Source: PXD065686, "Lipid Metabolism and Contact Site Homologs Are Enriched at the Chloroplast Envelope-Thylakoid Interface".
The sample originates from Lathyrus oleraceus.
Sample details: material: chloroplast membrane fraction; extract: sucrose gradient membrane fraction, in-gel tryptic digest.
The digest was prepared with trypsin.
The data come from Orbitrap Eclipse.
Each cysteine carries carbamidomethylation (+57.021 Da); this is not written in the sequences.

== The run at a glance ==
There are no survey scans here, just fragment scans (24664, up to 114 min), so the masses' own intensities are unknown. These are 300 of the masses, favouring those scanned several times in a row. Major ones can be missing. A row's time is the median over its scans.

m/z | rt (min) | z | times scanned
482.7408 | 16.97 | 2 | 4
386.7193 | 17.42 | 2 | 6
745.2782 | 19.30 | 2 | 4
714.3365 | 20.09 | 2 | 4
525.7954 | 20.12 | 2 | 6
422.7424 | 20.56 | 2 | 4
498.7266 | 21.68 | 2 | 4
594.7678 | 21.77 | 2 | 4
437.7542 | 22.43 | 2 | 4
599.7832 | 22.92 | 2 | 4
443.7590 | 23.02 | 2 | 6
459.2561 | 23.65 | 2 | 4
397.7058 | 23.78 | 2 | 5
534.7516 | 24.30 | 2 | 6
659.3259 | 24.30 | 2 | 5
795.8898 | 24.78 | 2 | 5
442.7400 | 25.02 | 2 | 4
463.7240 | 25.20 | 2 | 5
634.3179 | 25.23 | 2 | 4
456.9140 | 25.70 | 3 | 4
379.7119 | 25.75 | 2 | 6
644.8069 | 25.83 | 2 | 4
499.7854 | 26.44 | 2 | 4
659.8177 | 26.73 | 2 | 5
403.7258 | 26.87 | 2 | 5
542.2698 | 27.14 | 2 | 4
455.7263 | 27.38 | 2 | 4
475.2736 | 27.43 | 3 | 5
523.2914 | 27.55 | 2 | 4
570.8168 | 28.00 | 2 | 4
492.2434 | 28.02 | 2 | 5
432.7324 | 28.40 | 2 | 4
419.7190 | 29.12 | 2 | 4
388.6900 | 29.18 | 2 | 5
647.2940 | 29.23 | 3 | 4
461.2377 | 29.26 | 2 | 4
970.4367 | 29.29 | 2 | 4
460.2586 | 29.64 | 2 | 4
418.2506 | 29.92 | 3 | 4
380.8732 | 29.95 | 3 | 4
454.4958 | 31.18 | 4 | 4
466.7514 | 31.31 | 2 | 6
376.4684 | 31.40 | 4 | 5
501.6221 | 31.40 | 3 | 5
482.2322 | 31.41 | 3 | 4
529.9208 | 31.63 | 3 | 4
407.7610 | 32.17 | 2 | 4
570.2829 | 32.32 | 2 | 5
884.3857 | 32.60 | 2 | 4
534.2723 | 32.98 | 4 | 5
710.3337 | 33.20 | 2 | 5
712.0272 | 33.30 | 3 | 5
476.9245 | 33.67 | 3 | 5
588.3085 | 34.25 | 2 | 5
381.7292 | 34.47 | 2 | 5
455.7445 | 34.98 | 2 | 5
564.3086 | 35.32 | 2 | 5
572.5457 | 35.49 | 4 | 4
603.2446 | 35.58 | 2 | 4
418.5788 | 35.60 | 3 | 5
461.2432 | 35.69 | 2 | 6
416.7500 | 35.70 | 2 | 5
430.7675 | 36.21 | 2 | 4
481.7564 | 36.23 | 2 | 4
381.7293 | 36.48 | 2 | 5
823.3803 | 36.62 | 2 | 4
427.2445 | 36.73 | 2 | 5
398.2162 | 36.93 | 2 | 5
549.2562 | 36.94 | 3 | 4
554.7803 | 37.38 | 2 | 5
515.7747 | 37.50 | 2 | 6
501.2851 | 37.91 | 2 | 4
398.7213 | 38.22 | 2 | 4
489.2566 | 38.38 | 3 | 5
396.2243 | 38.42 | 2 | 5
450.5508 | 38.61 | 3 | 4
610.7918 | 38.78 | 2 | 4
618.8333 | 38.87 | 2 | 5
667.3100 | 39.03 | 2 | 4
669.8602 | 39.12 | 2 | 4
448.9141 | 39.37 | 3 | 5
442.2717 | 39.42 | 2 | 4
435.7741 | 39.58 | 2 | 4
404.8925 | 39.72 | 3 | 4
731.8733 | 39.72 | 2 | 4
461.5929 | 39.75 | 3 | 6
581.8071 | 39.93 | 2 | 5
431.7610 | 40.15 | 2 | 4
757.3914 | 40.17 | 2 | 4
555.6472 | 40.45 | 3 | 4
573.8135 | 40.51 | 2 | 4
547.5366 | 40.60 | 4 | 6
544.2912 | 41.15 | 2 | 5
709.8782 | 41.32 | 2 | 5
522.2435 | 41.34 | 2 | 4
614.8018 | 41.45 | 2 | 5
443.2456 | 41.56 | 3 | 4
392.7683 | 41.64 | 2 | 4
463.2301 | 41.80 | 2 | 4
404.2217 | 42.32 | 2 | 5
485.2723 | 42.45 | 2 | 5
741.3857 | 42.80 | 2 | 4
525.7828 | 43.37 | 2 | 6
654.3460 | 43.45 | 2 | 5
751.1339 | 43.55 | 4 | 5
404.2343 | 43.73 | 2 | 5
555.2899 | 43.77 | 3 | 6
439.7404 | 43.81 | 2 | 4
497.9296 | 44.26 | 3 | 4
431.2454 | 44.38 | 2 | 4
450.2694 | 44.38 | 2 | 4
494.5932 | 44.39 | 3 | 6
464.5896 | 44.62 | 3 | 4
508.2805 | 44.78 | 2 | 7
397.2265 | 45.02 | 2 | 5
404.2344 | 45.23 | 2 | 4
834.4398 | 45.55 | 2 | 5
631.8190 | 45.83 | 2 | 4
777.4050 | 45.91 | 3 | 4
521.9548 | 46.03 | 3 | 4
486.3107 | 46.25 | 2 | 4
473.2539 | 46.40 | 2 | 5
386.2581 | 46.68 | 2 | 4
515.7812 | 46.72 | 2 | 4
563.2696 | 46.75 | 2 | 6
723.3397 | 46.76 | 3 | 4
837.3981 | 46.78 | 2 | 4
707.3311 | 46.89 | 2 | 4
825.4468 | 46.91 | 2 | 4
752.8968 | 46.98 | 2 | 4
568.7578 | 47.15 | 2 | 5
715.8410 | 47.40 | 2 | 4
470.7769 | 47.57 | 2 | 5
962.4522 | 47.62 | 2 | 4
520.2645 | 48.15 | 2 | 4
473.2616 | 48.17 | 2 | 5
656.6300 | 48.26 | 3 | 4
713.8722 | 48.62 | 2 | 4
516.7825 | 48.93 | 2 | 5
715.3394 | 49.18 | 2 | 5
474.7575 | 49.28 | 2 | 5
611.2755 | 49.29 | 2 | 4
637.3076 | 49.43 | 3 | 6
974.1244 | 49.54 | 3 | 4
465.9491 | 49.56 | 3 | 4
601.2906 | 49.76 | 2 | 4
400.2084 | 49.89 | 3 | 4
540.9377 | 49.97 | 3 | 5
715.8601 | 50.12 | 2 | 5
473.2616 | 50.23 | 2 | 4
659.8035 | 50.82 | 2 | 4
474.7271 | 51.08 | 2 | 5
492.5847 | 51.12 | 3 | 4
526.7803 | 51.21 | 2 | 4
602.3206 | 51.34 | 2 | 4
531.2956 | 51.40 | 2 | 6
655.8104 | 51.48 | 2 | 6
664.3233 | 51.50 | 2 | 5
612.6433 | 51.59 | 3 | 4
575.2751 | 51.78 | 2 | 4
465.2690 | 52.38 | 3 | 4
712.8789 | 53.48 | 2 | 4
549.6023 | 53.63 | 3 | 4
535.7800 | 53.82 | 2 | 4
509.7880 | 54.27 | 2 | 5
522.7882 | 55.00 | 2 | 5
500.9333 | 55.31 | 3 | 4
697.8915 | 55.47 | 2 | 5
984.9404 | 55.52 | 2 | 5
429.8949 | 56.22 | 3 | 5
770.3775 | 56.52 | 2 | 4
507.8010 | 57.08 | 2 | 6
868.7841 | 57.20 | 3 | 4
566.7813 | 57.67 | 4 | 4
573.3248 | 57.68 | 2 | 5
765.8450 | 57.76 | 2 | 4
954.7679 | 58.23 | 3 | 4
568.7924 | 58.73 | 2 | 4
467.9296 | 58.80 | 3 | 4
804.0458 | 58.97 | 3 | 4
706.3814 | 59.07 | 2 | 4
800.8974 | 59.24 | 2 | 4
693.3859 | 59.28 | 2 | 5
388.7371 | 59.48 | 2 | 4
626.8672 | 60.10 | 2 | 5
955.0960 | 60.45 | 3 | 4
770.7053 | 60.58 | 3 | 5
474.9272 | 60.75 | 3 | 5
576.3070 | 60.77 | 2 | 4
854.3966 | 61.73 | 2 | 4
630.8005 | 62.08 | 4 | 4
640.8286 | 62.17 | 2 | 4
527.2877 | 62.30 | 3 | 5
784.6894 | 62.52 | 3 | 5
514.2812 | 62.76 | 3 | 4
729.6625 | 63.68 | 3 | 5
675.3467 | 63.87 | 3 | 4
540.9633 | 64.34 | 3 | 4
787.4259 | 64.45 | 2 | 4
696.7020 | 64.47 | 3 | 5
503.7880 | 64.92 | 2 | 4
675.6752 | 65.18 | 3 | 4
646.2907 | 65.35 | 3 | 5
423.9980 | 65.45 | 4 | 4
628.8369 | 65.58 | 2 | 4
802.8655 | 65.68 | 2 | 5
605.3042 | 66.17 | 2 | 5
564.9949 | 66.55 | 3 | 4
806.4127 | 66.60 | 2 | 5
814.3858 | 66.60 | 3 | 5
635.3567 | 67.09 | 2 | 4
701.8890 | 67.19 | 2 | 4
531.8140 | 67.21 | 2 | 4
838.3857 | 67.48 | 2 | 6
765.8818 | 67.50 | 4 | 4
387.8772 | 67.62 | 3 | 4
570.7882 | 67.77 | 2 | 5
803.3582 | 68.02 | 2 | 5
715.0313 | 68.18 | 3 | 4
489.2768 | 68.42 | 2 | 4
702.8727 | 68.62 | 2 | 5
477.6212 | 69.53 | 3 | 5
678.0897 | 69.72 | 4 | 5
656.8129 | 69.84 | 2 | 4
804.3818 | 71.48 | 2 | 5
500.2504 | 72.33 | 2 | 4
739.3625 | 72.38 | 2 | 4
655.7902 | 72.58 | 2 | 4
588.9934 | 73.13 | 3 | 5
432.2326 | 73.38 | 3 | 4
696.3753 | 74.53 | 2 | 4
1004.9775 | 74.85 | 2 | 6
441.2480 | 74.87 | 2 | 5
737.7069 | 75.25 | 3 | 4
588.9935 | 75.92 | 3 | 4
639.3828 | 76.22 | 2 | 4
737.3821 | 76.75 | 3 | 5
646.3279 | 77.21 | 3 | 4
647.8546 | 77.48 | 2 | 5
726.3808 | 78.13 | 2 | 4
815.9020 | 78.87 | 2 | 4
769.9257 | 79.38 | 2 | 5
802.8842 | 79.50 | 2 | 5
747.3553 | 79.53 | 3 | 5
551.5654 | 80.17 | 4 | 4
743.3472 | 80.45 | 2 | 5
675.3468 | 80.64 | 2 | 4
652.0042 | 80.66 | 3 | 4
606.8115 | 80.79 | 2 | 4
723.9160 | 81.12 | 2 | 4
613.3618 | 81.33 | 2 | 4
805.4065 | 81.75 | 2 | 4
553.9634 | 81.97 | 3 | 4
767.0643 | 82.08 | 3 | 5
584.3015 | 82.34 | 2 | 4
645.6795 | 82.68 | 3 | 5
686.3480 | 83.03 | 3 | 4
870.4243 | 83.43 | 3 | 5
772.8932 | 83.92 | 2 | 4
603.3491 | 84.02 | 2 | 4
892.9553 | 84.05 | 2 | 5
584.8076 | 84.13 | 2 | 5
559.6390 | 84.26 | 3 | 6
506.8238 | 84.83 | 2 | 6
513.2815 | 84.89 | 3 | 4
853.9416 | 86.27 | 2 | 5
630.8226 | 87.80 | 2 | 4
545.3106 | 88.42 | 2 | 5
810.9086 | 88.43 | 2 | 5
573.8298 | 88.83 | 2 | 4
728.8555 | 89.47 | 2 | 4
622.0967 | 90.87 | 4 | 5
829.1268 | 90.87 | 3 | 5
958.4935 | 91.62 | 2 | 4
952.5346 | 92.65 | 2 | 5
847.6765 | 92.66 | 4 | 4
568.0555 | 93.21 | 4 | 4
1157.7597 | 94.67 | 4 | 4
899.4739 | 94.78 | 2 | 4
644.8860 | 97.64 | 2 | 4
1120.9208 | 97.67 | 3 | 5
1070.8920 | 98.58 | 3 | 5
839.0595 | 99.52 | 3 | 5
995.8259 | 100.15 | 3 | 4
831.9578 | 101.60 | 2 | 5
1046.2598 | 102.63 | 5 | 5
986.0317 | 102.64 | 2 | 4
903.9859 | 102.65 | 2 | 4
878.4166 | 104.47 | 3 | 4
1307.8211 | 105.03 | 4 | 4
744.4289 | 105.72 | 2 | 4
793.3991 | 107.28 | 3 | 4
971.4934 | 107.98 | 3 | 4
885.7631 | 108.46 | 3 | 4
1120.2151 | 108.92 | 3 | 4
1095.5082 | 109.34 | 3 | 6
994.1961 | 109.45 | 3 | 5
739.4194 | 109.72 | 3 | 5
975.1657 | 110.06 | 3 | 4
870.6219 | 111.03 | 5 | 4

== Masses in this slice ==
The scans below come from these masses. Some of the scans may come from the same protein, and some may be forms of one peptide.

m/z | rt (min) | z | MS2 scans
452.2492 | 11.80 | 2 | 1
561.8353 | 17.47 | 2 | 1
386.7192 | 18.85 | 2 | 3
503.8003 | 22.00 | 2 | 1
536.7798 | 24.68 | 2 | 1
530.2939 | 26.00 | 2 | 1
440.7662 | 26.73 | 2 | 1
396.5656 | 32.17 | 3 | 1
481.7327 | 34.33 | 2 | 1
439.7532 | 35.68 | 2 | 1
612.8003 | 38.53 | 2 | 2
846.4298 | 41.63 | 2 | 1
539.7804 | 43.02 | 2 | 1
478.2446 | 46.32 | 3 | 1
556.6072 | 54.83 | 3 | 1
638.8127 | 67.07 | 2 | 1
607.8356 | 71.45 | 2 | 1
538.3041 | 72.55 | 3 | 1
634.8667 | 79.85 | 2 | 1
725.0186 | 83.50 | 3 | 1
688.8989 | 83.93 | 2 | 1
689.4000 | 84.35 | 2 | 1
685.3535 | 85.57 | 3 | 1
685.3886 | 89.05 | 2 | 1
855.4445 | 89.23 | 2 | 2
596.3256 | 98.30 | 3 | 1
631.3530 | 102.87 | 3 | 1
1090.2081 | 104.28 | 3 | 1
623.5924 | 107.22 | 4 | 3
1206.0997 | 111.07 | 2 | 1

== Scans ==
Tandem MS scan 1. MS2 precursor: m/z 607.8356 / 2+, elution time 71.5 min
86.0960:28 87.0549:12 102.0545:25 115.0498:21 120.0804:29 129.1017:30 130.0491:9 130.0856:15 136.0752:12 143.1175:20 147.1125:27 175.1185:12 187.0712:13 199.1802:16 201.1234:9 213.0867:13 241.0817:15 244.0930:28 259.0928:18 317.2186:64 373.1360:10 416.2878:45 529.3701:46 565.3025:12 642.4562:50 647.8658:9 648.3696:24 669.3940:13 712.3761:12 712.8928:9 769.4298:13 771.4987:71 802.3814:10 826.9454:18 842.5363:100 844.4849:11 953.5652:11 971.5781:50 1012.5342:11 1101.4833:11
Top hit: GGEEAELLVGLK
Match probability: 0.99
Source protein: Translocon-associated protein subunit alpha (KIW84_050079, A0A9D4WGH5)
Annotation:
- imm L/I, 86.0960
- a2, 87.0549
- imm E, 102.0545
- b2, 115.0498
- y1-H2O, 129.1017
- y1-NH3, 130.0856
- y1, 147.1125
- internal-GE, 187.0712
- internal-EE-H2O, 241.0817
- b3, 244.0930
- internal-EE, 259.0928
- y3, 317.2186
- b4, 373.1360
- y4, 416.2878
- y5, 529.3701
- y6, 642.4562
- y7, 771.4987
- y8, 842.5363
- y9-H2O, 953.5652
- y9, 971.5781

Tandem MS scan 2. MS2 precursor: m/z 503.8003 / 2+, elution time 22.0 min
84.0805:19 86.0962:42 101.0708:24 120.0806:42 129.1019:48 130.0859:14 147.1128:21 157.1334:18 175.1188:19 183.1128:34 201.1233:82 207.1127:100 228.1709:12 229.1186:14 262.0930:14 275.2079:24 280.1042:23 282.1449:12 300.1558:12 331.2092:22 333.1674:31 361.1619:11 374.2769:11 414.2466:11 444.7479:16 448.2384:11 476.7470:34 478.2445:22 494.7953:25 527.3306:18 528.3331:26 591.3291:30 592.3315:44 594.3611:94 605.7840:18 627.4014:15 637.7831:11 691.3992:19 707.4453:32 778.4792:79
Top hit: EVAIGYVKK
Match probability: 0.99
Source protein: RCK N-terminal domain-containing protein (KIW84_063574, A0A9D4W978)
Annotation:
- imm K-NH3, 84.0805
- imm L/I, 86.0962
- y1-H2O, 129.1019
- y1-NH3, 130.0859
- y1, 147.1128
- a2, 201.1233
- b2, 229.1186
- y2, 275.2079
- b3-H2O, 282.1449
- b3, 300.1558
- y3, 374.2769
- precursor-H2O^2, 494.7953
- y5, 594.3611
- y6, 707.4453
- y7, 778.4792

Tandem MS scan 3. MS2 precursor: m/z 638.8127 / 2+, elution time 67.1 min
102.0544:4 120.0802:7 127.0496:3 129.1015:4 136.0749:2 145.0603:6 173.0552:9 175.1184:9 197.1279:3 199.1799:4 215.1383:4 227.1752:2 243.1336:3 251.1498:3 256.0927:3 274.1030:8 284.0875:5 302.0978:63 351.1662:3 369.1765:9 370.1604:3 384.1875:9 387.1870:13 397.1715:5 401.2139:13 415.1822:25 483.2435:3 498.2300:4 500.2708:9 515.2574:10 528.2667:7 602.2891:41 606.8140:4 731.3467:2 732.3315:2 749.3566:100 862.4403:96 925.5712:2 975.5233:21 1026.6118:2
Top hit: DGEILFSNPER
Match probability: 0.99
Source protein: Transmembrane protein (KIW84_053393, A0A9D4WT45)
Annotation:
- imm E, 102.0544
- imm F, 120.0802
- a2, 145.0603
- b2, 173.0552
- y1, 175.1184
- internal-IL-CO, 199.1799
- internal-EI-CO, 215.1383
- internal-IL, 227.1752
- internal-EI, 243.1336
- a3, 274.1030
- b3-H2O, 284.0875
- b3, 302.0978
- y3-NH3, 384.1875
- a4, 387.1870
- b4-H2O, 397.1715
- y3, 401.2139
- b4, 415.1822
- y4-NH3, 498.2300
- a5, 500.2708
- y4, 515.2574
- b5, 528.2667
- y5, 602.2891
- y6-H2O, 731.3467
- y6-NH3, 732.3315
- y6, 749.3566
- y7, 862.4403
- y8, 975.5233

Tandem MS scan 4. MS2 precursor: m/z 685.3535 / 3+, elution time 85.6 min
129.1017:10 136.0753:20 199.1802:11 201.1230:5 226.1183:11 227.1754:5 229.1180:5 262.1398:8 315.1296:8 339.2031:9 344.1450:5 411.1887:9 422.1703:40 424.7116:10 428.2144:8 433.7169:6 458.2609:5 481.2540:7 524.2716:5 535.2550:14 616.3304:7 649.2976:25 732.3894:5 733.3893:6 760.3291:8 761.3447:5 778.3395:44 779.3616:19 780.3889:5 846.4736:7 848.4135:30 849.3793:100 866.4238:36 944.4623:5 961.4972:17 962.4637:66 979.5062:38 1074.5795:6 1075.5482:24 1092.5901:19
Top hit: TDKLSAYSILLAENICDK
Match probability: 0.99
Source protein: RCK N-terminal domain-containing protein (KIW84_063574, A0A9D4W978)
Annotation:
- y1-H2O, 129.1017
- imm Y, 136.0753
- internal-IL-CO, 199.1802
- internal-LS, 201.1230
- internal-IL, 227.1754
- y2, 262.1398
- internal-AEN, 315.1296
- y3, 422.1703
- b8-H2O^2, 424.7116
- internal-LAEN, 428.2144
- b8^2, 433.7169
- b4, 458.2609
- b9-H2O^2, 481.2540
- y4, 535.2550
- b6, 616.3304
- y5, 649.2976
- y6-H2O, 760.3291
- y6, 778.3395
- b8-H2O, 848.4135
- y7, 849.3793
- b8, 866.4238
- b9-H2O, 961.4972
- y8, 962.4637
- b9, 979.5062
- b10-H2O, 1074.5795
- y9, 1075.5482
- b10, 1092.5901

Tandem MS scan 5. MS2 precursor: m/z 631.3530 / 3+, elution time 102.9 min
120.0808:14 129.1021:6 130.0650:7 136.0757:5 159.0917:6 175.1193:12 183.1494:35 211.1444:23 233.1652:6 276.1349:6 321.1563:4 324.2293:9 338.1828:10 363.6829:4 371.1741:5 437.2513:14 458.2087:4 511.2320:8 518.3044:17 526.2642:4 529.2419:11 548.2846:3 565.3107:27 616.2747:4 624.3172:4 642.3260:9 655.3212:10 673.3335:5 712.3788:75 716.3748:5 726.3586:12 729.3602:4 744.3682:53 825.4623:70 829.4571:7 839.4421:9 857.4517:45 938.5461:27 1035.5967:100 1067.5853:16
Top hit: KSPSWSAIPLLFQVYR
Match probability: 0.99
Source protein: Transmembrane protein (KIW84_053393, A0A9D4WT45)
Annotation:
- imm F, 120.0808
- imm Y, 136.0757
- imm W, 159.0917
- y1, 175.1193
- internal-IP-CO, 183.1494
- internal-IP, 211.1444
- internal-FQ, 276.1349
- y2-NH3, 321.1563
- internal-IPL, 324.2293
- y2, 338.1828
- b7-H2O^2, 363.6829
- internal-PSW, 371.1741
- y3, 437.2513
- y8^2, 518.3044
- internal-PSWSA, 529.2419
- y4-NH3, 548.2846
- y4, 565.3107
- internal-PSWSAI, 642.3260
- b6-H2O, 655.3212
- b6, 673.3335
- y5, 712.3788
- a7, 716.3748
- b7-H2O, 726.3586
- b7, 744.3682
- y6, 825.4623
- a8, 829.4571
- b8-H2O, 839.4421
- b8, 857.4517
- y7, 938.5461
- y8, 1035.5967
- b10, 1067.5853

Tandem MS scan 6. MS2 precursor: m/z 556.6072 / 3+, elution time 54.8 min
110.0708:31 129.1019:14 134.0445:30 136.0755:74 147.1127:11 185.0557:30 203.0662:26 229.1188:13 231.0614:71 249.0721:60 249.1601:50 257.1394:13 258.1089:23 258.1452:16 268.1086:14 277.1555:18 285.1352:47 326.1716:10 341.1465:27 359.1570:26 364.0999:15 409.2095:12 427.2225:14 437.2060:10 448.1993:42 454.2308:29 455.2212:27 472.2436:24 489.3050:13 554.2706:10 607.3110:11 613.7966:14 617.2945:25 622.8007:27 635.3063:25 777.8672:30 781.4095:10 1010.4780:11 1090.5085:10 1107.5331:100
Top hit: IYFHPNDYETLQK
Match probability: 0.99
Source protein: RCK N-terminal domain-containing protein (KIW84_063574, A0A9D4W978)
Annotation:
- imm H, 110.0708
- y1-H2O, 129.1019
- imm Y, 136.0755
- y1, 147.1127
- a2, 249.1601
- y2-NH3, 258.1452
- b2, 277.1555
- internal-YFH, 448.1993
- y4, 489.3050
- y9^2, 554.2706
- y10-H2O^2, 613.7966
- y10^2, 622.8007
- y12^2, 777.8672
- y6, 781.4095
- y8, 1010.4780
- y9-NH3, 1090.5085
- y9, 1107.5331
Likely also present: QETIYIDDD (2+), giving y1 134.0445, y2 249.0721, b2 258.1089, b3 359.1570, y3 364.0999, b4 472.2436, b5 635.3063

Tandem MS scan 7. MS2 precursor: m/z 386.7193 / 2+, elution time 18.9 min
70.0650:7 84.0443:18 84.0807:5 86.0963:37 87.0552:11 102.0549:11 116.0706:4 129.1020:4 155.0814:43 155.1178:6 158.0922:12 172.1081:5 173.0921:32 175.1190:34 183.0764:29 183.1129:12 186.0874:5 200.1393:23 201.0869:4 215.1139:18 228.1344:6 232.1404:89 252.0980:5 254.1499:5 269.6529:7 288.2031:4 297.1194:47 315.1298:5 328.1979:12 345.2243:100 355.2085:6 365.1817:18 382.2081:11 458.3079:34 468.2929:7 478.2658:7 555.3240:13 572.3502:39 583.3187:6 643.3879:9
Top hit: EANIIGR
Match probability: 0.99
Source protein: RCK N-terminal domain-containing protein (KIW84_063574, A0A9D4W978)
Annotation:
- imm E-H2O, 84.0443
- imm L/I, 86.0963
- imm N, 87.0552
- a1, 102.0549
- y1-NH3, 158.0922
- a2, 173.0921
- y1, 175.1190
- b2-H2O, 183.0764
- internal-AN, 186.0874
- internal-NI-CO, 200.1393
- b2, 201.0869
- y2-NH3, 215.1139
- internal-NI, 228.1344
- y2, 232.1404
- b3-H2O, 297.1194
- b3, 315.1298
- y3-NH3, 328.1979
- y3, 345.2243
- y4, 458.3079
- y5-NH3, 555.3240
- y5, 572.3502
- y6, 643.3879

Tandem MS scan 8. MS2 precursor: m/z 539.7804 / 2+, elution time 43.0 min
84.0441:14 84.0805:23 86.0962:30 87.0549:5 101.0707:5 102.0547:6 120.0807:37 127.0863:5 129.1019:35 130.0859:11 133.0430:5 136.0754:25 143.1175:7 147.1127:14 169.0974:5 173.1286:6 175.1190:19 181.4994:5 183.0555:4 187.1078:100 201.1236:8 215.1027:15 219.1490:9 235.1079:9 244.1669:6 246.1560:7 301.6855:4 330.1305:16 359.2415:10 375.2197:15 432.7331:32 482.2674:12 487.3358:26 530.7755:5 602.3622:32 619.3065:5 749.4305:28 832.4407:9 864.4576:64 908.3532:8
Top hit: DVDFDKIAR
Match probability: 0.99
Source protein: AAA+ ATPase domain-containing protein (KIW84_050337, A0A9D5A987)
Annotation:
- imm K-NH3, 84.0805
- imm L/I, 86.0962
- imm F, 120.0807
- y1, 175.1190
- a2, 187.1078
- b2, 215.1027
- y2, 246.1560
- y5^2, 301.6855
- b3, 330.1305
- y3, 359.2415
- y6^2, 375.2197
- y7^2, 432.7331
- y8^2, 482.2674
- y4, 487.3358
- precursor-H2O^2, 530.7755
- y5, 602.3622
- y6, 749.4305
- y7, 864.4576

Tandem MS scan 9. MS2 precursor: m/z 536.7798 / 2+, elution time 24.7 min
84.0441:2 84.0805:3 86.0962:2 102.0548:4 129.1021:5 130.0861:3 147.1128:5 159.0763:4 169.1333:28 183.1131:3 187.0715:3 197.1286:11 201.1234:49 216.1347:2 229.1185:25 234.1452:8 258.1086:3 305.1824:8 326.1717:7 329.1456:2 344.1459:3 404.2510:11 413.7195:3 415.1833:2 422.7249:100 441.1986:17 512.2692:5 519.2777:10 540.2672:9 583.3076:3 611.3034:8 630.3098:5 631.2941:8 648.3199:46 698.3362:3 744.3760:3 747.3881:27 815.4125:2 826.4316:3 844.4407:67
Top hit: VEPVEDVASK
Match probability: 0.99
Source protein: RCK N-terminal domain-containing protein (KIW84_063574, A0A9D4W978)
Annotation:
- imm E-H2O, 84.0441
- imm K-NH3, 84.0805
- imm E, 102.0548
- y1-H2O, 129.1021
- y1-NH3, 130.0861
- y1, 147.1128
- internal-AS, 159.0763
- internal-PV-CO, 169.1333
- internal-PV, 197.1286
- a2, 201.1234
- y2-H2O, 216.1347
- b2, 229.1185
- y2, 234.1452
- y3, 305.1824
- b3, 326.1717
- internal-VED, 344.1459
- y4, 404.2510
- y8-H2O^2, 413.7195
- internal-EDVA, 415.1833
- y8^2, 422.7249
- internal-PVED, 441.1986
- y5, 519.2777
- internal-PVEDV, 540.2672
- internal-PVEDVA, 611.3034
- y6-H2O, 630.3098
- y6-NH3, 631.2941
- y6, 648.3199
- y7, 747.3881
- y8-H2O, 826.4316
- y8, 844.4407
Likely also present: DAAALPEEEK (2+), giving b2 187.0715, b3 258.1086, b4 329.1456, y6 744.3760, y7 815.4125

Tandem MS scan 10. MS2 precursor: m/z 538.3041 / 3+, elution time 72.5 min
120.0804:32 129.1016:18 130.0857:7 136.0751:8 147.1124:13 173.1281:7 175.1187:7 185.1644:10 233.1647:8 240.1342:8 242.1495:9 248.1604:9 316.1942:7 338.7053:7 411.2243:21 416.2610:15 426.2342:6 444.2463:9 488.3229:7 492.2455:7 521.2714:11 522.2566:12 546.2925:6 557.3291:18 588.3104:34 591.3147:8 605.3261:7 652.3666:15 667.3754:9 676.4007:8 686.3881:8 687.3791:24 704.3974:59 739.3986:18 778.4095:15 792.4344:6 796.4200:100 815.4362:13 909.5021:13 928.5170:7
Top hit: TDKVLFIGSLQYTK
Match probability: 0.99
Source protein: RCK N-terminal domain-containing protein (KIW84_063574, A0A9D4W978)
Annotation:
- imm F, 120.0804
- y1-H2O, 129.1016
- y1-NH3, 130.0857
- imm Y, 136.0751
- y1, 147.1124
- internal-LQ, 242.1495
- y2, 248.1604
- y3, 411.2243
- b4-H2O, 426.2342
- b4, 444.2463
- internal-KVLF, 488.3229
- internal-SLQY, 492.2455
- y4-H2O, 521.2714
- y4-NH3, 522.2566
- b5, 557.3291
- y5, 652.3666
- a6, 676.4007
- b6-H2O, 686.3881
- b6, 704.3974
- y6, 739.3986
- y7-H2O, 778.4095
- y7, 796.4200
- y8, 909.5021

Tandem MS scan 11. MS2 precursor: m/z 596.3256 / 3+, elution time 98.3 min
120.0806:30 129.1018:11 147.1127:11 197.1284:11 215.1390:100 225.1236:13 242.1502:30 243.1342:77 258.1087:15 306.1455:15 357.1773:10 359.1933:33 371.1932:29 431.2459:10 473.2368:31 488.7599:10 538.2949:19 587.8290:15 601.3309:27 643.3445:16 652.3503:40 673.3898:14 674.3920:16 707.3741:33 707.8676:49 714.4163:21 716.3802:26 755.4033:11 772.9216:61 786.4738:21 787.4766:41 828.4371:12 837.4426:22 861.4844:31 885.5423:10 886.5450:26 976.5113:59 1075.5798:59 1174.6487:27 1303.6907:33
Top hit: LELQEVVDFLKNPDK
Match probability: 0.99
Source protein: AAA+ ATPase domain-containing protein (KIW84_050337, A0A9D5A987)
Annotation:
- imm F, 120.0806
- y1-H2O, 129.1018
- y1, 147.1127
- a2, 215.1390
- b2-H2O, 225.1236
- internal-LQ, 242.1502
- b2, 243.1342
- internal-QE, 258.1087
- internal-QEV, 357.1773
- y3, 359.1933
- internal-ELQ, 371.1932
- y7^2, 431.2459
- y4, 473.2368
- y8^2, 488.7599
- y9^2, 538.2949
- y10^2, 587.8290
- y5, 601.3309
- y11-H2O^2, 643.3445
- y11^2, 652.3503
- y12-H2O^2, 707.3741
- y12-NH3^2, 707.8676
- y6, 714.4163
- y12^2, 716.3802
- y13^2, 772.9216
- y14-H2O^2, 828.4371
- y14^2, 837.4426
- y7, 861.4844
- y8, 976.5113
- y9, 1075.5798
- y10, 1174.6487
- y11, 1303.6907

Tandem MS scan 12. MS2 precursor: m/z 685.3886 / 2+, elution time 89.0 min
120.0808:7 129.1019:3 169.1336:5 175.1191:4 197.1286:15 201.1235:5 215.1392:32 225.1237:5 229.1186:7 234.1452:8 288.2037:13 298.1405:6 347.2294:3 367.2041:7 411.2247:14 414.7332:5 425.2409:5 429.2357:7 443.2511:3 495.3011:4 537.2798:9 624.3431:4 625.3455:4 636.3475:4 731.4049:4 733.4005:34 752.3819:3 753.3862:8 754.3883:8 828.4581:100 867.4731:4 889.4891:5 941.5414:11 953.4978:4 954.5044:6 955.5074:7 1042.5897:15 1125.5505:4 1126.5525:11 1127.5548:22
Top hit: LDVTLPSLQDIR
Match probability: 0.99
Source protein: RCK N-terminal domain-containing protein (KIW84_063574, A0A9D4W978)
Annotation:
- y1, 175.1191
- internal-TL-H2O, 197.1286
- a2, 201.1235
- internal-TL, 215.1392
- b2, 229.1186
- y2, 288.2037
- b4-H2O, 411.2247
- y7^2, 414.7332
- b4, 429.2357
- y6, 731.4049
- y7, 828.4581
- y8, 941.5414
- y9, 1042.5897
Likely also present: EKSGIPSGDFFGVPVFQSR (3+), giving y4 537.2798, y5 636.3475, y6 733.4005, y8 889.4891

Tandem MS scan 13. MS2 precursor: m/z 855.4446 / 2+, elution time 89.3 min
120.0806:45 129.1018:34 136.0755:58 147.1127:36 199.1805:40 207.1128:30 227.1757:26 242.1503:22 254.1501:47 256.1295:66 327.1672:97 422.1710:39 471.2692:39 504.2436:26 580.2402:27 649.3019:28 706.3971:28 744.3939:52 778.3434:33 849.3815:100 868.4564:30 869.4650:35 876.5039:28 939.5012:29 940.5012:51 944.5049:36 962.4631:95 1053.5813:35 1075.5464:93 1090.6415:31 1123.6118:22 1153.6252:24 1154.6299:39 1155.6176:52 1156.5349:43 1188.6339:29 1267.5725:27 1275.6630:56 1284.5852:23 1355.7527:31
Compared with scan 4, this peptide measures about 344.16 Da lighter. Recurring here: scan 4's y3, y5, y6, y7, y8 and y9.
Top hit: LSAYSILLAENICDK
Match probability: 0.99
Source protein: RCK N-terminal domain-containing protein (KIW84_063574, A0A9D4W978)
Annotation:
- y1-H2O, 129.1018
- imm Y, 136.0755
- y1, 147.1127
- b3-H2O, 254.1501
- y3, 422.1710
- b5-H2O, 504.2436
- y5, 649.3019
- y6, 778.3434
- y7, 849.3815
- y8, 962.4631
- y9, 1075.5464
- y10, 1188.6339
- y11, 1275.6630

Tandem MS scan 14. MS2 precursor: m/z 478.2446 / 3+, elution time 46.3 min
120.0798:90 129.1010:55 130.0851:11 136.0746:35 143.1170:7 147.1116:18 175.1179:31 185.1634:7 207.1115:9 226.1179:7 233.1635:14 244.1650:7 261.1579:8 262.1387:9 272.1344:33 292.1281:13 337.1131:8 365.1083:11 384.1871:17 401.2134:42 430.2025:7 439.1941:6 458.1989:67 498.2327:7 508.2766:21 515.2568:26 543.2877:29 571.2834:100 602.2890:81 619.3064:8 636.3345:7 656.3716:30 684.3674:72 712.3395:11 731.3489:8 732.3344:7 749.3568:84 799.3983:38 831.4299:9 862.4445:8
Relative to scan 3, this peptide measures about 156.10 Da heavier. The peaks in common include that scan's y1, y3, y4, y5, y6 and y7. Moved by the same mass: that scan's b3 to 458.1989 (b4 here), b4 to 571.2834 (b5 here), b5 to 684.3674 (b6 here).
Top hit: RDGEILFSNPER
Match probability: 0.99
Source protein: Transmembrane protein (KIW84_053393, A0A9D4WT45)
Annotation:
- imm F, 120.0798
- y1, 175.1179
- internal-LF-CO, 233.1635
- internal-LF, 261.1579
- b2, 272.1344
- y3-NH3, 384.1871
- y3, 401.2134
- a4, 430.2025
- b4, 458.1989
- y4-NH3, 498.2327
- y4, 515.2568
- a5, 543.2877
- b5, 571.2834
- y5, 602.2890
- a6, 656.3716
- b6, 684.3674
- y6-H2O, 731.3489
- y6-NH3, 732.3344
- y6, 749.3568
- b7, 831.4299
- y7, 862.4445

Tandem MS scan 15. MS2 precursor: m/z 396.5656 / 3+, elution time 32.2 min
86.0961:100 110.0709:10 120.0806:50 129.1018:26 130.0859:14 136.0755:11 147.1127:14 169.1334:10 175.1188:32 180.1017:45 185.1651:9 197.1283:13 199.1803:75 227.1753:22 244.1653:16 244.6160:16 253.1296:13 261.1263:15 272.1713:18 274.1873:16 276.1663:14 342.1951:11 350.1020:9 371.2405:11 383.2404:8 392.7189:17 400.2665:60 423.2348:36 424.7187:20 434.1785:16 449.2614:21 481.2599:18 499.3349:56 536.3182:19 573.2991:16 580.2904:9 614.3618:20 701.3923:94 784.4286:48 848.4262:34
Top hit: ILLM[Oxidation]SDVPRK
Match probability: 0.99
Source protein: RCK N-terminal domain-containing protein (KIW84_063574, A0A9D4W978)
Annotation:
- imm L/I, 86.0961
- y1-H2O, 129.1018
- y1-NH3, 130.0859
- y1, 147.1127
- internal-VP-CO, 169.1334
- internal-VP, 197.1283
- a2, 199.1803
- b2, 227.1753
- internal-LM[Oxidation], 261.1263
- y6-H2O^2, 342.1951
- internal-M[Oxidation]SD, 350.1020
- y3-NH3, 383.2404
- y7-CH4SO^2, 392.7189
- y3, 400.2665
- y7^2, 424.7187
- y8-CH4SO^2, 449.2614
- y8^2, 481.2599
- y4, 499.3349
- y5, 614.3618
- y6, 701.3923
- y7-CH4SO, 784.4286
- y7, 848.4262

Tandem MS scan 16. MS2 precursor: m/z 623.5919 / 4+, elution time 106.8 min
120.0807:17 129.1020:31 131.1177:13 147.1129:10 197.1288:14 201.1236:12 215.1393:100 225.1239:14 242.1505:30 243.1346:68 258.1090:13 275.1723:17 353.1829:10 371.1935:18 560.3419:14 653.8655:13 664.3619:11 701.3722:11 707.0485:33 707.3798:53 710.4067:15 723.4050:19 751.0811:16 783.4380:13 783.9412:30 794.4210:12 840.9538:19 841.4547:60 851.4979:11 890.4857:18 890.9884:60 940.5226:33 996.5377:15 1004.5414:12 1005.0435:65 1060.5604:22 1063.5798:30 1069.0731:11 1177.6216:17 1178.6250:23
Relative to scan 11, this peptide measures about 704.38 Da heavier. Recurring here: that scan's b2 and y1. Shifted by that mass, divided by the ion's charge: that scan's y3 to 1063.5798 (y10 here), y4 to 1177.6216 (y11 here), y7^2 to 783.4380 (y14^2 here), y8^2 to 840.9538 (y15^2 here), y9^2 to 890.4857 (y16^2 here).
Top hit: LELQEVVDFLKNPDKYTALGAK
Match probability: 0.98
Source protein: AAA+ ATPase domain-containing protein (KIW84_050337, A0A9D5A987)
Annotation:
- imm F, 120.0807
- y1-H2O, 129.1020
- y1, 147.1129
- y2-NH3, 201.1236
- a2, 215.1393
- b2-H2O, 225.1239
- internal-LQ, 242.1505
- b2, 243.1346
- internal-QE, 258.1090
- y3, 275.1723
- internal-ELQ-H2O, 353.1829
- internal-ELQ, 371.1935
- y6, 560.3419
- y7, 723.4050
- y14^2, 783.4380
- y15^2, 840.9538
- y8, 851.4979
- y16^2, 890.4857
- y18^2, 1004.5414
- y10, 1063.5798
- y11, 1177.6216
- y11+i, 1178.6250

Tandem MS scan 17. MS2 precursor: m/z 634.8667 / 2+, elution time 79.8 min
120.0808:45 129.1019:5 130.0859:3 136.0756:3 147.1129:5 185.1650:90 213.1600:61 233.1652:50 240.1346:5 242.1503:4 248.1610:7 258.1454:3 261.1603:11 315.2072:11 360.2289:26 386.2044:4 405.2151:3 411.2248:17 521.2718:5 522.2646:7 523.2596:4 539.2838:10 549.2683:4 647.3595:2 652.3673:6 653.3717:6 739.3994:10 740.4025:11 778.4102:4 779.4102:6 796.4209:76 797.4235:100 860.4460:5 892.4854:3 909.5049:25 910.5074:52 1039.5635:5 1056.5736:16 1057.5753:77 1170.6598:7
Compared with scan 10, the neutral mass is about 344.17 Da lighter. Recurring here: that scan's y1, y2, y3, y5, y6, y7 and y8. Shifted by that mass: scan 10's b5 to 213.1600 (b2 here), b6 to 360.2289 (b3 here).
Top hit: VLFIGSLQYTK
Match probability: 0.99
Source protein: RCK N-terminal domain-containing protein (KIW84_063574, A0A9D4W978)
Annotation:
- imm F, 120.0808
- y1-H2O, 129.1019
- y1-NH3, 130.0859
- imm Y, 136.0756
- y1, 147.1129
- a2, 185.1650
- b2, 213.1600
- internal-LF-CO, 233.1652
- internal-IGS-H2O, 240.1346
- internal-LQ, 242.1503
- y2, 248.1610
- internal-IGS, 258.1454
- internal-LF, 261.1603
- b3, 360.2289
- internal-GSLQ, 386.2044
- internal-LQY, 405.2151
- y3, 411.2248
- y4-H2O, 521.2718
- y4, 539.2838
- y5, 652.3673
- y6, 739.3994
- y7-H2O, 778.4102
- y7, 796.4209
- y8-NH3, 892.4854
- y8, 909.5049
- y9, 1056.5736

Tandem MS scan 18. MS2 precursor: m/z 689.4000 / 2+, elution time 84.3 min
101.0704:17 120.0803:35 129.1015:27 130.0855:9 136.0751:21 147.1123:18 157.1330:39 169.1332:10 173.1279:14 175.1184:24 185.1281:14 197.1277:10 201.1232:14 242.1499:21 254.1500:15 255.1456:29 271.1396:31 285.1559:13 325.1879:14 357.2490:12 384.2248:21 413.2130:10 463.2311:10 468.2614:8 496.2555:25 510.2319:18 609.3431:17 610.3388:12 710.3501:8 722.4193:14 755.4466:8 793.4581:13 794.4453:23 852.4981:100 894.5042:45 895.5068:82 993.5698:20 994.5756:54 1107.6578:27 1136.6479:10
Top hit: AAQLVTALSFTVR selected as M+1
Match probability: 0.99
Source protein: Transmembrane protein (KIW84_053393, A0A9D4WT45)
Annotation:
- imm Q, 101.0704
- imm F, 120.0803
- y1, 175.1184
- b3, 271.1396
- b4, 384.2248
- y5, 609.3431
- y6, 722.4193
- y7, 793.4581
- y8, 894.5042
- y8+i, 895.5068
- y9, 993.5698
- y9+i, 994.5756

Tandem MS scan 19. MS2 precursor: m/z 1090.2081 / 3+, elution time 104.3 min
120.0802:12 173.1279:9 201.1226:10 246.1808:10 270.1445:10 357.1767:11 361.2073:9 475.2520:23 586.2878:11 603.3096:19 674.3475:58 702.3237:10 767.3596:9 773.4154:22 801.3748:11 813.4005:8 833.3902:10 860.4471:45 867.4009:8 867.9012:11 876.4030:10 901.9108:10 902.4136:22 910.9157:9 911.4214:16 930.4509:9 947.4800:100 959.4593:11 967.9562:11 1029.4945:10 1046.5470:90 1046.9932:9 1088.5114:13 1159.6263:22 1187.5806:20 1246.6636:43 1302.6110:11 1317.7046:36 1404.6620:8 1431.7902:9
Top hit: LSSSPEEKTEVDTFNSSLASLVSSVAQNDVK
Match probability: 0.99
Source protein: Maintenance of Photosystem II under High light 2 C-terminal domain-containing protein (KIW84_041312, A0A9D4X9L1)
Annotation:
- imm F, 120.0802
- a2, 173.1279
- b2, 201.1226
- y2, 246.1808
- b3-H2O, 270.1445
- b4-H2O, 357.1767
- y3, 361.2073
- y4, 475.2520
- y5-NH3, 586.2878
- y5, 603.3096
- y6, 674.3475
- b13^2, 702.3237
- y7, 773.4154
- y8, 860.4471
- b16-H2O^2, 867.4009
- b16-H2O^2+i, 867.9012
- b16^2, 876.4030
- b17-H2O^2, 910.9157
- b17-H2O^2+i, 911.4214
- y9-NH3, 930.4509
- y9, 947.4800
- b9, 959.4593
- b18-NH3^2, 967.9562
- y10, 1046.5470
- b10, 1088.5114
- y11, 1159.6263
- b11, 1187.5806
- y12, 1246.6636
- b12, 1302.6110
- y13, 1317.7046

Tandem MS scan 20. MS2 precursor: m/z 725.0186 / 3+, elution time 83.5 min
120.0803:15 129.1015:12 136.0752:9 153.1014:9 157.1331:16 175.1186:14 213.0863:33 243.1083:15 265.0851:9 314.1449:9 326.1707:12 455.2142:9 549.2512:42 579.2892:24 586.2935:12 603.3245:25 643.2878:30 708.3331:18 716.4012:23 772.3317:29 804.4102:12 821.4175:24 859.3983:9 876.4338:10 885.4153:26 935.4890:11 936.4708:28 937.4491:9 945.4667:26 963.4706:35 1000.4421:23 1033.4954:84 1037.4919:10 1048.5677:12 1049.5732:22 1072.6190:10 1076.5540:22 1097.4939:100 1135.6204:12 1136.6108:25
Top hit: KNVFNLCSLPDLEGM[Oxidation]TYR
Match probability: 0.99
Source protein: RCK N-terminal domain-containing protein (KIW84_063574, A0A9D4W978)
Annotation:
- imm F, 120.0803
- imm Y, 136.0752
- y1, 175.1186
- internal-PD, 213.0863
- internal-LPD, 326.1707
- internal-PDLE, 455.2142
- y9^2, 549.2512
- y5-CH4SO, 579.2892
- b5-NH3, 586.2935
- b5, 603.3245
- y5, 643.2878
- y6-CH4SO, 708.3331
- b6, 716.4012
- y6, 772.3317
- y7-CH4SO, 821.4175
- b7, 876.4338
- y7, 885.4153
- b8-H2O, 945.4667
- b8, 963.4706
- y8, 1000.4421
- y9-CH4SO, 1033.4954
- a9, 1048.5677
- b9, 1076.5540
- y9, 1097.4939

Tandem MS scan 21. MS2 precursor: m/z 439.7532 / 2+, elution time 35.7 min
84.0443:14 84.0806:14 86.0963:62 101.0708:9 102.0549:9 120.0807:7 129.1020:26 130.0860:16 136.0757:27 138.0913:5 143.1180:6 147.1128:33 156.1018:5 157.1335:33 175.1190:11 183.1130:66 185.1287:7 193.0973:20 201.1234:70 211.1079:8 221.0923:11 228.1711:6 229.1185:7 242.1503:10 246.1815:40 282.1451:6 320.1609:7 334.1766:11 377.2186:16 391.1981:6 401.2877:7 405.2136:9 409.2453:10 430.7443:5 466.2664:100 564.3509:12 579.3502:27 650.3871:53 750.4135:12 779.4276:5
Against scan 2, this peptide measures about 128.09 Da lighter. Shared peaks include scan 2's b2 and y1. Moved by the same mass: scan 2's y3 to 246.1815 (y2 here), y5 to 466.2664 (y4 here), y6 to 579.3502 (y5 here), y7 to 650.3871 (y6 here).
Top hit: EVAIGYVK
Match probability: 0.99
Source protein: RCK N-terminal domain-containing protein (KIW84_063574, A0A9D4W978)
Annotation:
- imm E-H2O, 84.0443
- imm K-NH3, 84.0806
- imm L/I, 86.0963
- a1, 102.0549
- y1-H2O, 129.1020
- y1-NH3, 130.0860
- imm Y, 136.0757
- y1, 147.1128
- internal-AI-CO, 157.1335
- internal-AI, 185.1287
- internal-GY-CO, 193.0973
- a2, 201.1234
- b2-H2O, 211.1079
- internal-GY, 221.0923
- y2-H2O, 228.1711
- b2, 229.1185
- internal-AIG, 242.1503
- y2, 246.1815
- b3-H2O, 282.1451
- internal-GYV, 320.1609
- internal-IGY, 334.1766
- internal-AIGY, 405.2136
- y3, 409.2453
- precursor-H2O^2, 430.7443
- y4, 466.2664
- y5, 579.3502
- y6, 650.3871

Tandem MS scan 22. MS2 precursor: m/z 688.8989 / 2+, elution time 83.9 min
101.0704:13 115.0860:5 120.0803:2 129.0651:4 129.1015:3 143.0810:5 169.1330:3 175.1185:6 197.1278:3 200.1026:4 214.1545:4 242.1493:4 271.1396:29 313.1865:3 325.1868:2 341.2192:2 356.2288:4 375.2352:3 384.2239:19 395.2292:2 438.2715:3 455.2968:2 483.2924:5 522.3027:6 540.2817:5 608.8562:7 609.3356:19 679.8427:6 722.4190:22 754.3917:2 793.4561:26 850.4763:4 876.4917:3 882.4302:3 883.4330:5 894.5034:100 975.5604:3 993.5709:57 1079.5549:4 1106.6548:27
Top hit: AAQLVTALSFTVR
Match probability: 0.99
Source protein: Transmembrane protein (KIW84_053393, A0A9D4WT45)
Annotation:
- imm Q, 101.0704
- a2, 115.0860
- imm F, 120.0803
- b2, 143.0810
- y1, 175.1185
- internal-AQ, 200.1026
- internal-QL-CO, 214.1545
- internal-QL, 242.1493
- b3, 271.1396
- internal-AQL, 313.1865
- internal-QLV, 341.2192
- a4, 356.2288
- y3, 375.2352
- b4, 384.2239
- a5, 455.2968
- b5, 483.2924
- y4, 522.3027
- y11-H2O^2, 608.8562
- y5, 609.3356
- y6, 722.4190
- y7, 793.4561
- y8-H2O, 876.4917
- y8, 894.5034
- y9-H2O, 975.5604
- y9, 993.5709
- y10, 1106.6548

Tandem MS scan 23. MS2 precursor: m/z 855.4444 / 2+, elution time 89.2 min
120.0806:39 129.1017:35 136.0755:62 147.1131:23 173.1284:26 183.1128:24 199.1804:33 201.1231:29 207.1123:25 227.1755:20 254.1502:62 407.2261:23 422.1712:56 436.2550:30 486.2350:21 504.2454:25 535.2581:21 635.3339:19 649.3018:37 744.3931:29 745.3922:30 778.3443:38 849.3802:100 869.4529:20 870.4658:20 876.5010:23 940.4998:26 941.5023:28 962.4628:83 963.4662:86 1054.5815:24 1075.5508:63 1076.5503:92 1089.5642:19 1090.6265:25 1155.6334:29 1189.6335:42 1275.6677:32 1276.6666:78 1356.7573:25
The same precursor as scan 13 and at about the same time. The peaks in common include that scan's y1, y3, y5, y6, y7, y8, y9 and y11.
Top hit: LSAYSILLAENICDK
Match probability: 0.99
Source protein: RCK N-terminal domain-containing protein (KIW84_063574, A0A9D4W978)
Annotation:
- y1-H2O, 129.1017
- imm Y, 136.0755
- y1, 147.1131
- a2, 173.1284
- b2-H2O, 183.1128
- internal-IL-CO, 199.1804
- b2, 201.1231
- internal-IL, 227.1755
- b3-H2O, 254.1502
- y3, 422.1712
- b5-H2O, 504.2454
- y4, 535.2581
- b6, 635.3339
- y5, 649.3018
- y6, 778.3443
- y7, 849.3802
- y8, 962.4628
- y8+i, 963.4662
- y9, 1075.5508
- y11, 1275.6677

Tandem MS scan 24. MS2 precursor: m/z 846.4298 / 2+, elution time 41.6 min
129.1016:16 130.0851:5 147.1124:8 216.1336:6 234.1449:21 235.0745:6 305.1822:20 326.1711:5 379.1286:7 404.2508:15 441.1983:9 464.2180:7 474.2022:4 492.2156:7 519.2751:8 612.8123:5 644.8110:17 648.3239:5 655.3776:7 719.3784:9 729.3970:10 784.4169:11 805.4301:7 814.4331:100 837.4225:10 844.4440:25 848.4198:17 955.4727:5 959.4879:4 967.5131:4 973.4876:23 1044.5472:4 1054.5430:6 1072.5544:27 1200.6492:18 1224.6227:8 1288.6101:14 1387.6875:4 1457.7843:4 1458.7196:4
Against scan 9, this peptide measures about 619.30 Da heavier. Shared peaks include that scan's y1, y2, y3, y4, y5, y6 and y8. Shifted by that mass: scan 9's b2 to 848.4198 (b8 here).
Top hit: SM[Oxidation]SGLKVEPVEDVASK
Match probability: 0.99
Source protein: RCK N-terminal domain-containing protein (KIW84_063574, A0A9D4W978)
Annotation:
- y1-H2O, 129.1016
- y1-NH3, 130.0851
- y1, 147.1124
- y2-H2O, 216.1336
- y2, 234.1449
- b2, 235.0745
- y3, 305.1822
- internal-VEP, 326.1711
- b4, 379.1286
- y4, 404.2508
- internal-PVED, 441.1983
- a5, 464.2180
- b5-H2O, 474.2022
- b5, 492.2156
- y5, 519.2751
- b12^2, 644.8110
- y6, 648.3239
- b7-CH4SO, 655.3776
- b7, 719.3784
- y14^2, 729.3970
- b8-CH4SO, 784.4169
- precursor-CH4SO^2, 814.4331
- precursor-H2O^2, 837.4225
- y8, 844.4440
- b8, 848.4198
- y9-H2O, 955.4727
- y9, 973.4876
- b10, 1044.5472
- y10-H2O, 1054.5430
- y10, 1072.5544
- y11, 1200.6492
- b12, 1288.6101
- b13, 1387.6875
- y14, 1457.7843
- b14, 1458.7196

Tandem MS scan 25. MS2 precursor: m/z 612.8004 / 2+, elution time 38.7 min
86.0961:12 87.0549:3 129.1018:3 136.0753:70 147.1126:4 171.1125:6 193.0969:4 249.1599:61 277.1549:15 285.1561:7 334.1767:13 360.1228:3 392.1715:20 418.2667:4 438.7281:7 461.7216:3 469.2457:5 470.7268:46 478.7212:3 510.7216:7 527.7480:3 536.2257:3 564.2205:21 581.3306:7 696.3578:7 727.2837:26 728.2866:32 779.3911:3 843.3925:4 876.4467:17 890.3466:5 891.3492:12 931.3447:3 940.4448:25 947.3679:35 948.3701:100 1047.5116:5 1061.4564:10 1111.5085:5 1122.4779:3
Top hit: IGNPM[Oxidation]DYGTLK
Match probability: 0.99
Source protein: RCK N-terminal domain-containing protein (KIW84_063574, A0A9D4W978)
Annotation:
- imm L/I, 86.0961
- imm N, 87.0549
- y1-H2O, 129.1018
- imm Y, 136.0753
- y1, 147.1126
- b2, 171.1125
- b3, 285.1561
- internal-PM[Oxidation]D, 360.1228
- y4, 418.2667
- y8-CH4SO^2, 438.7281
- y8-H2O^2, 461.7216
- y8^2, 470.7268
- y9^2, 527.7480
- y5, 581.3306
- y6, 696.3578
- y7-CH4SO, 779.3911
- y7, 843.3925
- y8-CH4SO, 876.4467
- y8, 940.4448
- b9-NH3, 948.3701
- y10-CH4SO, 1047.5116
- b10-NH3, 1061.4564
- y10, 1111.5085

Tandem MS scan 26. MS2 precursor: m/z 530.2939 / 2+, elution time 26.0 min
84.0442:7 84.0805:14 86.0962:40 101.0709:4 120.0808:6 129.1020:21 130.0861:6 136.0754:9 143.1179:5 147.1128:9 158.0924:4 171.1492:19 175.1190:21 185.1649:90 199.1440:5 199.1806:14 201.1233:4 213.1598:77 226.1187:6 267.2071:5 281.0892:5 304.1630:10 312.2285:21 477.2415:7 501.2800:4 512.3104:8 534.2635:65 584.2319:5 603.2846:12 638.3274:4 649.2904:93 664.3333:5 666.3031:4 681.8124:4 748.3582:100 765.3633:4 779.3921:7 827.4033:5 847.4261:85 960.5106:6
Top hit: VLVVDGGASSR
Match probability: 0.99
Source protein: 4-hydroxy-4-methyl-2-oxoglutarate aldolase (KIW84_033423, A0A9D4XWV6)
Annotation:
- imm L/I, 86.0962
- y1-NH3, 158.0924
- internal-VV-CO, 171.1492
- y1, 175.1190
- a2, 185.1649
- internal-VV, 199.1440
- b2, 213.1598
- b3, 312.2285
- y5, 477.2415
- y6, 534.2635
- y7, 649.2904
- y8, 748.3582
- y9, 847.4261
- y10, 960.5106

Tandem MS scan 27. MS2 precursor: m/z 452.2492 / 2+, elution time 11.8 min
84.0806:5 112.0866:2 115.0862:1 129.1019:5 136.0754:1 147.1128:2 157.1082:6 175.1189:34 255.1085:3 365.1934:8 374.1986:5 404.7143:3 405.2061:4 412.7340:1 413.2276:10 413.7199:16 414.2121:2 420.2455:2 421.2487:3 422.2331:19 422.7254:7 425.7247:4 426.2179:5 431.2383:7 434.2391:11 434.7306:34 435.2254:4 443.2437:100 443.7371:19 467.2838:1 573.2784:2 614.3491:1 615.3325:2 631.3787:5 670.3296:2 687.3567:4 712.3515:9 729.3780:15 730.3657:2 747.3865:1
Top hit: RPGRFDR
Match probability: 0.98
Source protein: AAA+ ATPase domain-containing protein (KIW84_050337, A0A9D5A987)
Annotation:
- imm R-NH3, 112.0866
- y1-H2O, 157.1082
- y1, 175.1189
- b6^2, 365.1934
- y6^2, 374.1986
- precursor-H2O^2, 443.2437
- precursor-NH3^2, 443.7371
- b4, 467.2838
- internal-PGRFD, 573.2784
- b5, 614.3491
- b6-NH3, 712.3515
- b6, 729.3780
- y6-NH3, 730.3657
- y6, 747.3865

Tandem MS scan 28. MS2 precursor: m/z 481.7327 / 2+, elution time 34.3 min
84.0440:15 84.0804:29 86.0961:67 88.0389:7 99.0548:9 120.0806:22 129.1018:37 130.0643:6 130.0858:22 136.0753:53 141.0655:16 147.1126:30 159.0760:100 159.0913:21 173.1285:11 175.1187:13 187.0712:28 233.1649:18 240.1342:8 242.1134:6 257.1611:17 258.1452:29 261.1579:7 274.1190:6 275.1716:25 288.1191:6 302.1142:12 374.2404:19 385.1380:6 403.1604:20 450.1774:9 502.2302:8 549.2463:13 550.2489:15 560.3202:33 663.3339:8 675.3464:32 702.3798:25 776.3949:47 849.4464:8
Top hit: DATDWVQK
Match probability: 0.99
Source protein: Maintenance of Photosystem II under High light 2 C-terminal domain-containing protein (KIW84_041312, A0A9D4X9L1)
Annotation:
- imm Q-NH3, 84.0440
- imm K-NH3, 84.0804
- a1, 88.0389
- y1-H2O, 129.1018
- y1-NH3, 130.0858
- y1, 147.1126
- a2, 159.0760
- imm W, 159.0913
- b2, 187.0712
- y2-H2O, 257.1611
- y2-NH3, 258.1452
- internal-DW-CO, 274.1190
- y2, 275.1716
- b3, 288.1191
- internal-DW, 302.1142
- y3, 374.2404
- b4-H2O, 385.1380
- internal-TDW, 403.1604
- internal-TDWV, 502.2302
- y4, 560.3202
- y5, 675.3464
- y6, 776.3949

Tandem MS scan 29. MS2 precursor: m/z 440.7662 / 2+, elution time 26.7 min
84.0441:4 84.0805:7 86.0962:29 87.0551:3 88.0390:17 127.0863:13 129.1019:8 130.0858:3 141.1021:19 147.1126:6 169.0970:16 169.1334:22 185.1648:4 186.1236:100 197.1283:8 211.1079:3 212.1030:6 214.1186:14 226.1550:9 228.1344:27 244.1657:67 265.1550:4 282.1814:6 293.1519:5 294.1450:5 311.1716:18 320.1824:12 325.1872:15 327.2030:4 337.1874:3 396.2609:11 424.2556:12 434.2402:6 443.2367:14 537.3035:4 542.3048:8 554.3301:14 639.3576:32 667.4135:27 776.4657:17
Top hit: NVINPVPK
Match probability: 0.99
Source protein: RCK N-terminal domain-containing protein (KIW84_063574, A0A9D4W978)
Annotation:
- imm K-NH3, 84.0805
- imm L/I, 86.0962
- a1, 87.0551
- y1-H2O, 129.1019
- y1-NH3, 130.0858
- y1, 147.1126
- internal-PV-CO, 169.1334
- a2, 186.1236
- internal-PV, 197.1283
- internal-NP, 212.1030
- b2, 214.1186
- y2-H2O, 226.1550
- internal-IN, 228.1344
- y2, 244.1657
- internal-NPV, 311.1716
- internal-INP, 325.1872
- b3, 327.2030
- internal-VINP, 424.2556
- y5-NH3, 537.3035
- y5, 554.3301
- y6, 667.4135

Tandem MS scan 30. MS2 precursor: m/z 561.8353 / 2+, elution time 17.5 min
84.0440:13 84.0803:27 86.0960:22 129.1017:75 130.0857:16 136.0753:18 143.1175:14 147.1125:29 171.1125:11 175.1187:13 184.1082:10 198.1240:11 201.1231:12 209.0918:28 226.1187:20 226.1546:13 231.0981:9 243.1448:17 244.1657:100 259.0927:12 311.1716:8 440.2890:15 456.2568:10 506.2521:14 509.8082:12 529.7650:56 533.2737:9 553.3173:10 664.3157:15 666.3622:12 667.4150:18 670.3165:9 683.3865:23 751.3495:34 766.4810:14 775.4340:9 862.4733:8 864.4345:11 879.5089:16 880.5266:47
Relative to scan 29, this peptide measures about 242.14 Da heavier. Shared peaks include scan 29's y1, y2 and y6. Shifted by that mass: that scan's b2 to 456.2568 (b4 here).
Top hit: NKNVINPVPK
Match probability: 0.99
Source protein: RCK N-terminal domain-containing protein (KIW84_063574, A0A9D4W978)
Annotation:
- imm K-NH3, 84.0803
- imm L/I, 86.0960
- y1-H2O, 129.1017
- y1-NH3, 130.0857
- y1, 147.1125
- b2-NH3, 226.1187
- y2-H2O, 226.1546
- b2, 243.1448
- y2, 244.1657
- internal-NPV, 311.1716
- y4, 440.2890
- b4, 456.2568
- precursor-NH3^2, 553.3173
- b6-NH3, 666.3622
- y6, 667.4150
- b6, 683.3865
- y7, 766.4810
- b8-NH3, 862.4733
- b8, 879.5089
- y8, 880.5266

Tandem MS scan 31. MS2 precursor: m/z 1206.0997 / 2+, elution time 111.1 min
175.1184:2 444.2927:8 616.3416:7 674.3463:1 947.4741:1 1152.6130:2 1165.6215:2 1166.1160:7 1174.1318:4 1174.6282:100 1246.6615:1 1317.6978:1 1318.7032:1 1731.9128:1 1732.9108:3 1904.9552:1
Compared with scan 19, this peptide measures about 857.42 Da lighter. Recurring here: scan 19's y6, y9, y12 and y13.
Top hit: TEVDTFNSSLASLVSSVAQNDVK
Match probability: 0.60
Source protein: Maintenance of Photosystem II under High light 2 C-terminal domain-containing protein (KIW84_041312, A0A9D4X9L1), if the peptide is right
Annotation:
- y6, 674.3463
- y9, 947.4741
- y12, 1246.6615
- y13, 1317.6978
- y13+i, 1318.7032

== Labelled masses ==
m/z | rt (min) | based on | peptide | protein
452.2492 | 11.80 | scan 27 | RPGRFDR | AAA+ ATPase domain-containing protein (A0A9D5A987)
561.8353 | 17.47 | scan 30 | NKNVINPVPK | RCK N-terminal domain-containing protein (A0A9D4W978)
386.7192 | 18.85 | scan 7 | EANIIGR | RCK N-terminal domain-containing protein (A0A9D4W978)
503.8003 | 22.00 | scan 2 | EVAIGYVKK | RCK N-terminal domain-containing protein (A0A9D4W978)
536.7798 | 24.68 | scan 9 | VEPVEDVASK | RCK N-terminal domain-containing protein (A0A9D4W978)
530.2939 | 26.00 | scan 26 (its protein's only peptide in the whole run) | VLVVDGGASSR | 4-hydroxy-4-methyl-2-oxoglutarate aldolase (A0A9D4XWV6) (rests on one peptide)
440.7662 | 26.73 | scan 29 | NVINPVPK | RCK N-terminal domain-containing protein (A0A9D4W978)
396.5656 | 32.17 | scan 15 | ILLM[Oxidation]SDVPRK | RCK N-terminal domain-containing protein (A0A9D4W978)
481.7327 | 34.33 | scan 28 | DATDWVQK | Maintenance of Photosystem II under High light 2 C-terminal domain-containing protein (A0A9D4X9L1)
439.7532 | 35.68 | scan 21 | EVAIGYVK | RCK N-terminal domain-containing protein (A0A9D4W978)
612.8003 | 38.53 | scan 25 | IGNPM[Oxidation]DYGTLK | RCK N-terminal domain-containing protein (A0A9D4W978)
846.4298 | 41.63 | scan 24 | SM[Oxidation]SGLKVEPVEDVASK | RCK N-terminal domain-containing protein (A0A9D4W978)
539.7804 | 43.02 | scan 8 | DVDFDKIAR | AAA+ ATPase domain-containing protein (A0A9D5A987)
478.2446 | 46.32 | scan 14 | RDGEILFSNPER | Transmembrane protein (A0A9D4WT45)
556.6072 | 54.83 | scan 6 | IYFHPNDYETLQK | RCK N-terminal domain-containing protein (A0A9D4W978)
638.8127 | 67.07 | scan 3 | DGEILFSNPER | Transmembrane protein (A0A9D4WT45)
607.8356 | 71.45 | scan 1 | GGEEAELLVGLK | Translocon-associated protein subunit alpha (A0A9D4WGH5)
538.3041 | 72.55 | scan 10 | TDKVLFIGSLQYTK | RCK N-terminal domain-containing protein (A0A9D4W978)
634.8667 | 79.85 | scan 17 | VLFIGSLQYTK | RCK N-terminal domain-containing protein (A0A9D4W978)
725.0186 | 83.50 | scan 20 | KNVFNLCSLPDLEGM[Oxidation]TYR | RCK N-terminal domain-containing protein (A0A9D4W978)
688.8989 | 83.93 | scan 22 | AAQLVTALSFTVR | Transmembrane protein (A0A9D4WT45)
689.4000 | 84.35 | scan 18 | AAQLVTALSFTVR selected as M+1 | Transmembrane protein (A0A9D4WT45)
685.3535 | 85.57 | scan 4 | TDKLSAYSILLAENICDK | RCK N-terminal domain-containing protein (A0A9D4W978)
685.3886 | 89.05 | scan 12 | LDVTLPSLQDIR | RCK N-terminal domain-containing protein (A0A9D4W978)
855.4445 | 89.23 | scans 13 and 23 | LSAYSILLAENICDK | RCK N-terminal domain-containing protein (A0A9D4W978)
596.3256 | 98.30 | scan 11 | LELQEVVDFLKNPDK | AAA+ ATPase domain-containing protein (A0A9D5A987)
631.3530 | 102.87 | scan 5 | KSPSWSAIPLLFQVYR | Transmembrane protein (A0A9D4WT45)
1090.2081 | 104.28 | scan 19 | LSSSPEEKTEVDTFNSSLASLVSSVAQNDVK | Maintenance of Photosystem II under High light 2 C-terminal domain-containing protein (A0A9D4X9L1)
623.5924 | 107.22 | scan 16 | LELQEVVDFLKNPDKYTALGAK | AAA+ ATPase domain-containing protein (A0A9D5A987)
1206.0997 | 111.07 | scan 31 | TEVDTFNSSLASLVSSVAQNDVK (uncertain) | Maintenance of Photosystem II under High light 2 C-terminal domain-containing protein (A0A9D4X9L1), if the peptide is right

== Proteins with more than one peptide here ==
- Scans 2, 4, 6, 7, 9, 10, 12, 13, 15, 17, 20, 21, 23, 24, 25, 29 and 30: 16 peptides of RCK N-terminal domain-containing protein (KIW84_063574, A0A9D4W978). These scans cover residues 159-170, 328-337, 428-443, 466-483, 503-529, 632-638, 650-660, 695-712 and 806-824 of its 850 residues.
- Scans 3, 5, 14, 18 and 22: 4 peptides of Transmembrane protein (KIW84_053393, A0A9D4WT45). These scans cover residues 145-156, 298-313 and 320-332 of its 381 residues.
- Scans 8, 11, 16 and 27: 4 peptides of AAA+ ATPase domain-containing protein (KIW84_050337, A0A9D5A987). These scans cover residues 269-290, 416-422 and 450-458 of its 713 residues.
- Scans 19 and 28: 2 peptides of Maintenance of Photosystem II under High light 2 C-terminal domain-containing protein (KIW84_041312, A0A9D4X9L1). These scans cover residues 141-148 and 156-186 of its 215 residues. Scan 31 may belong here too.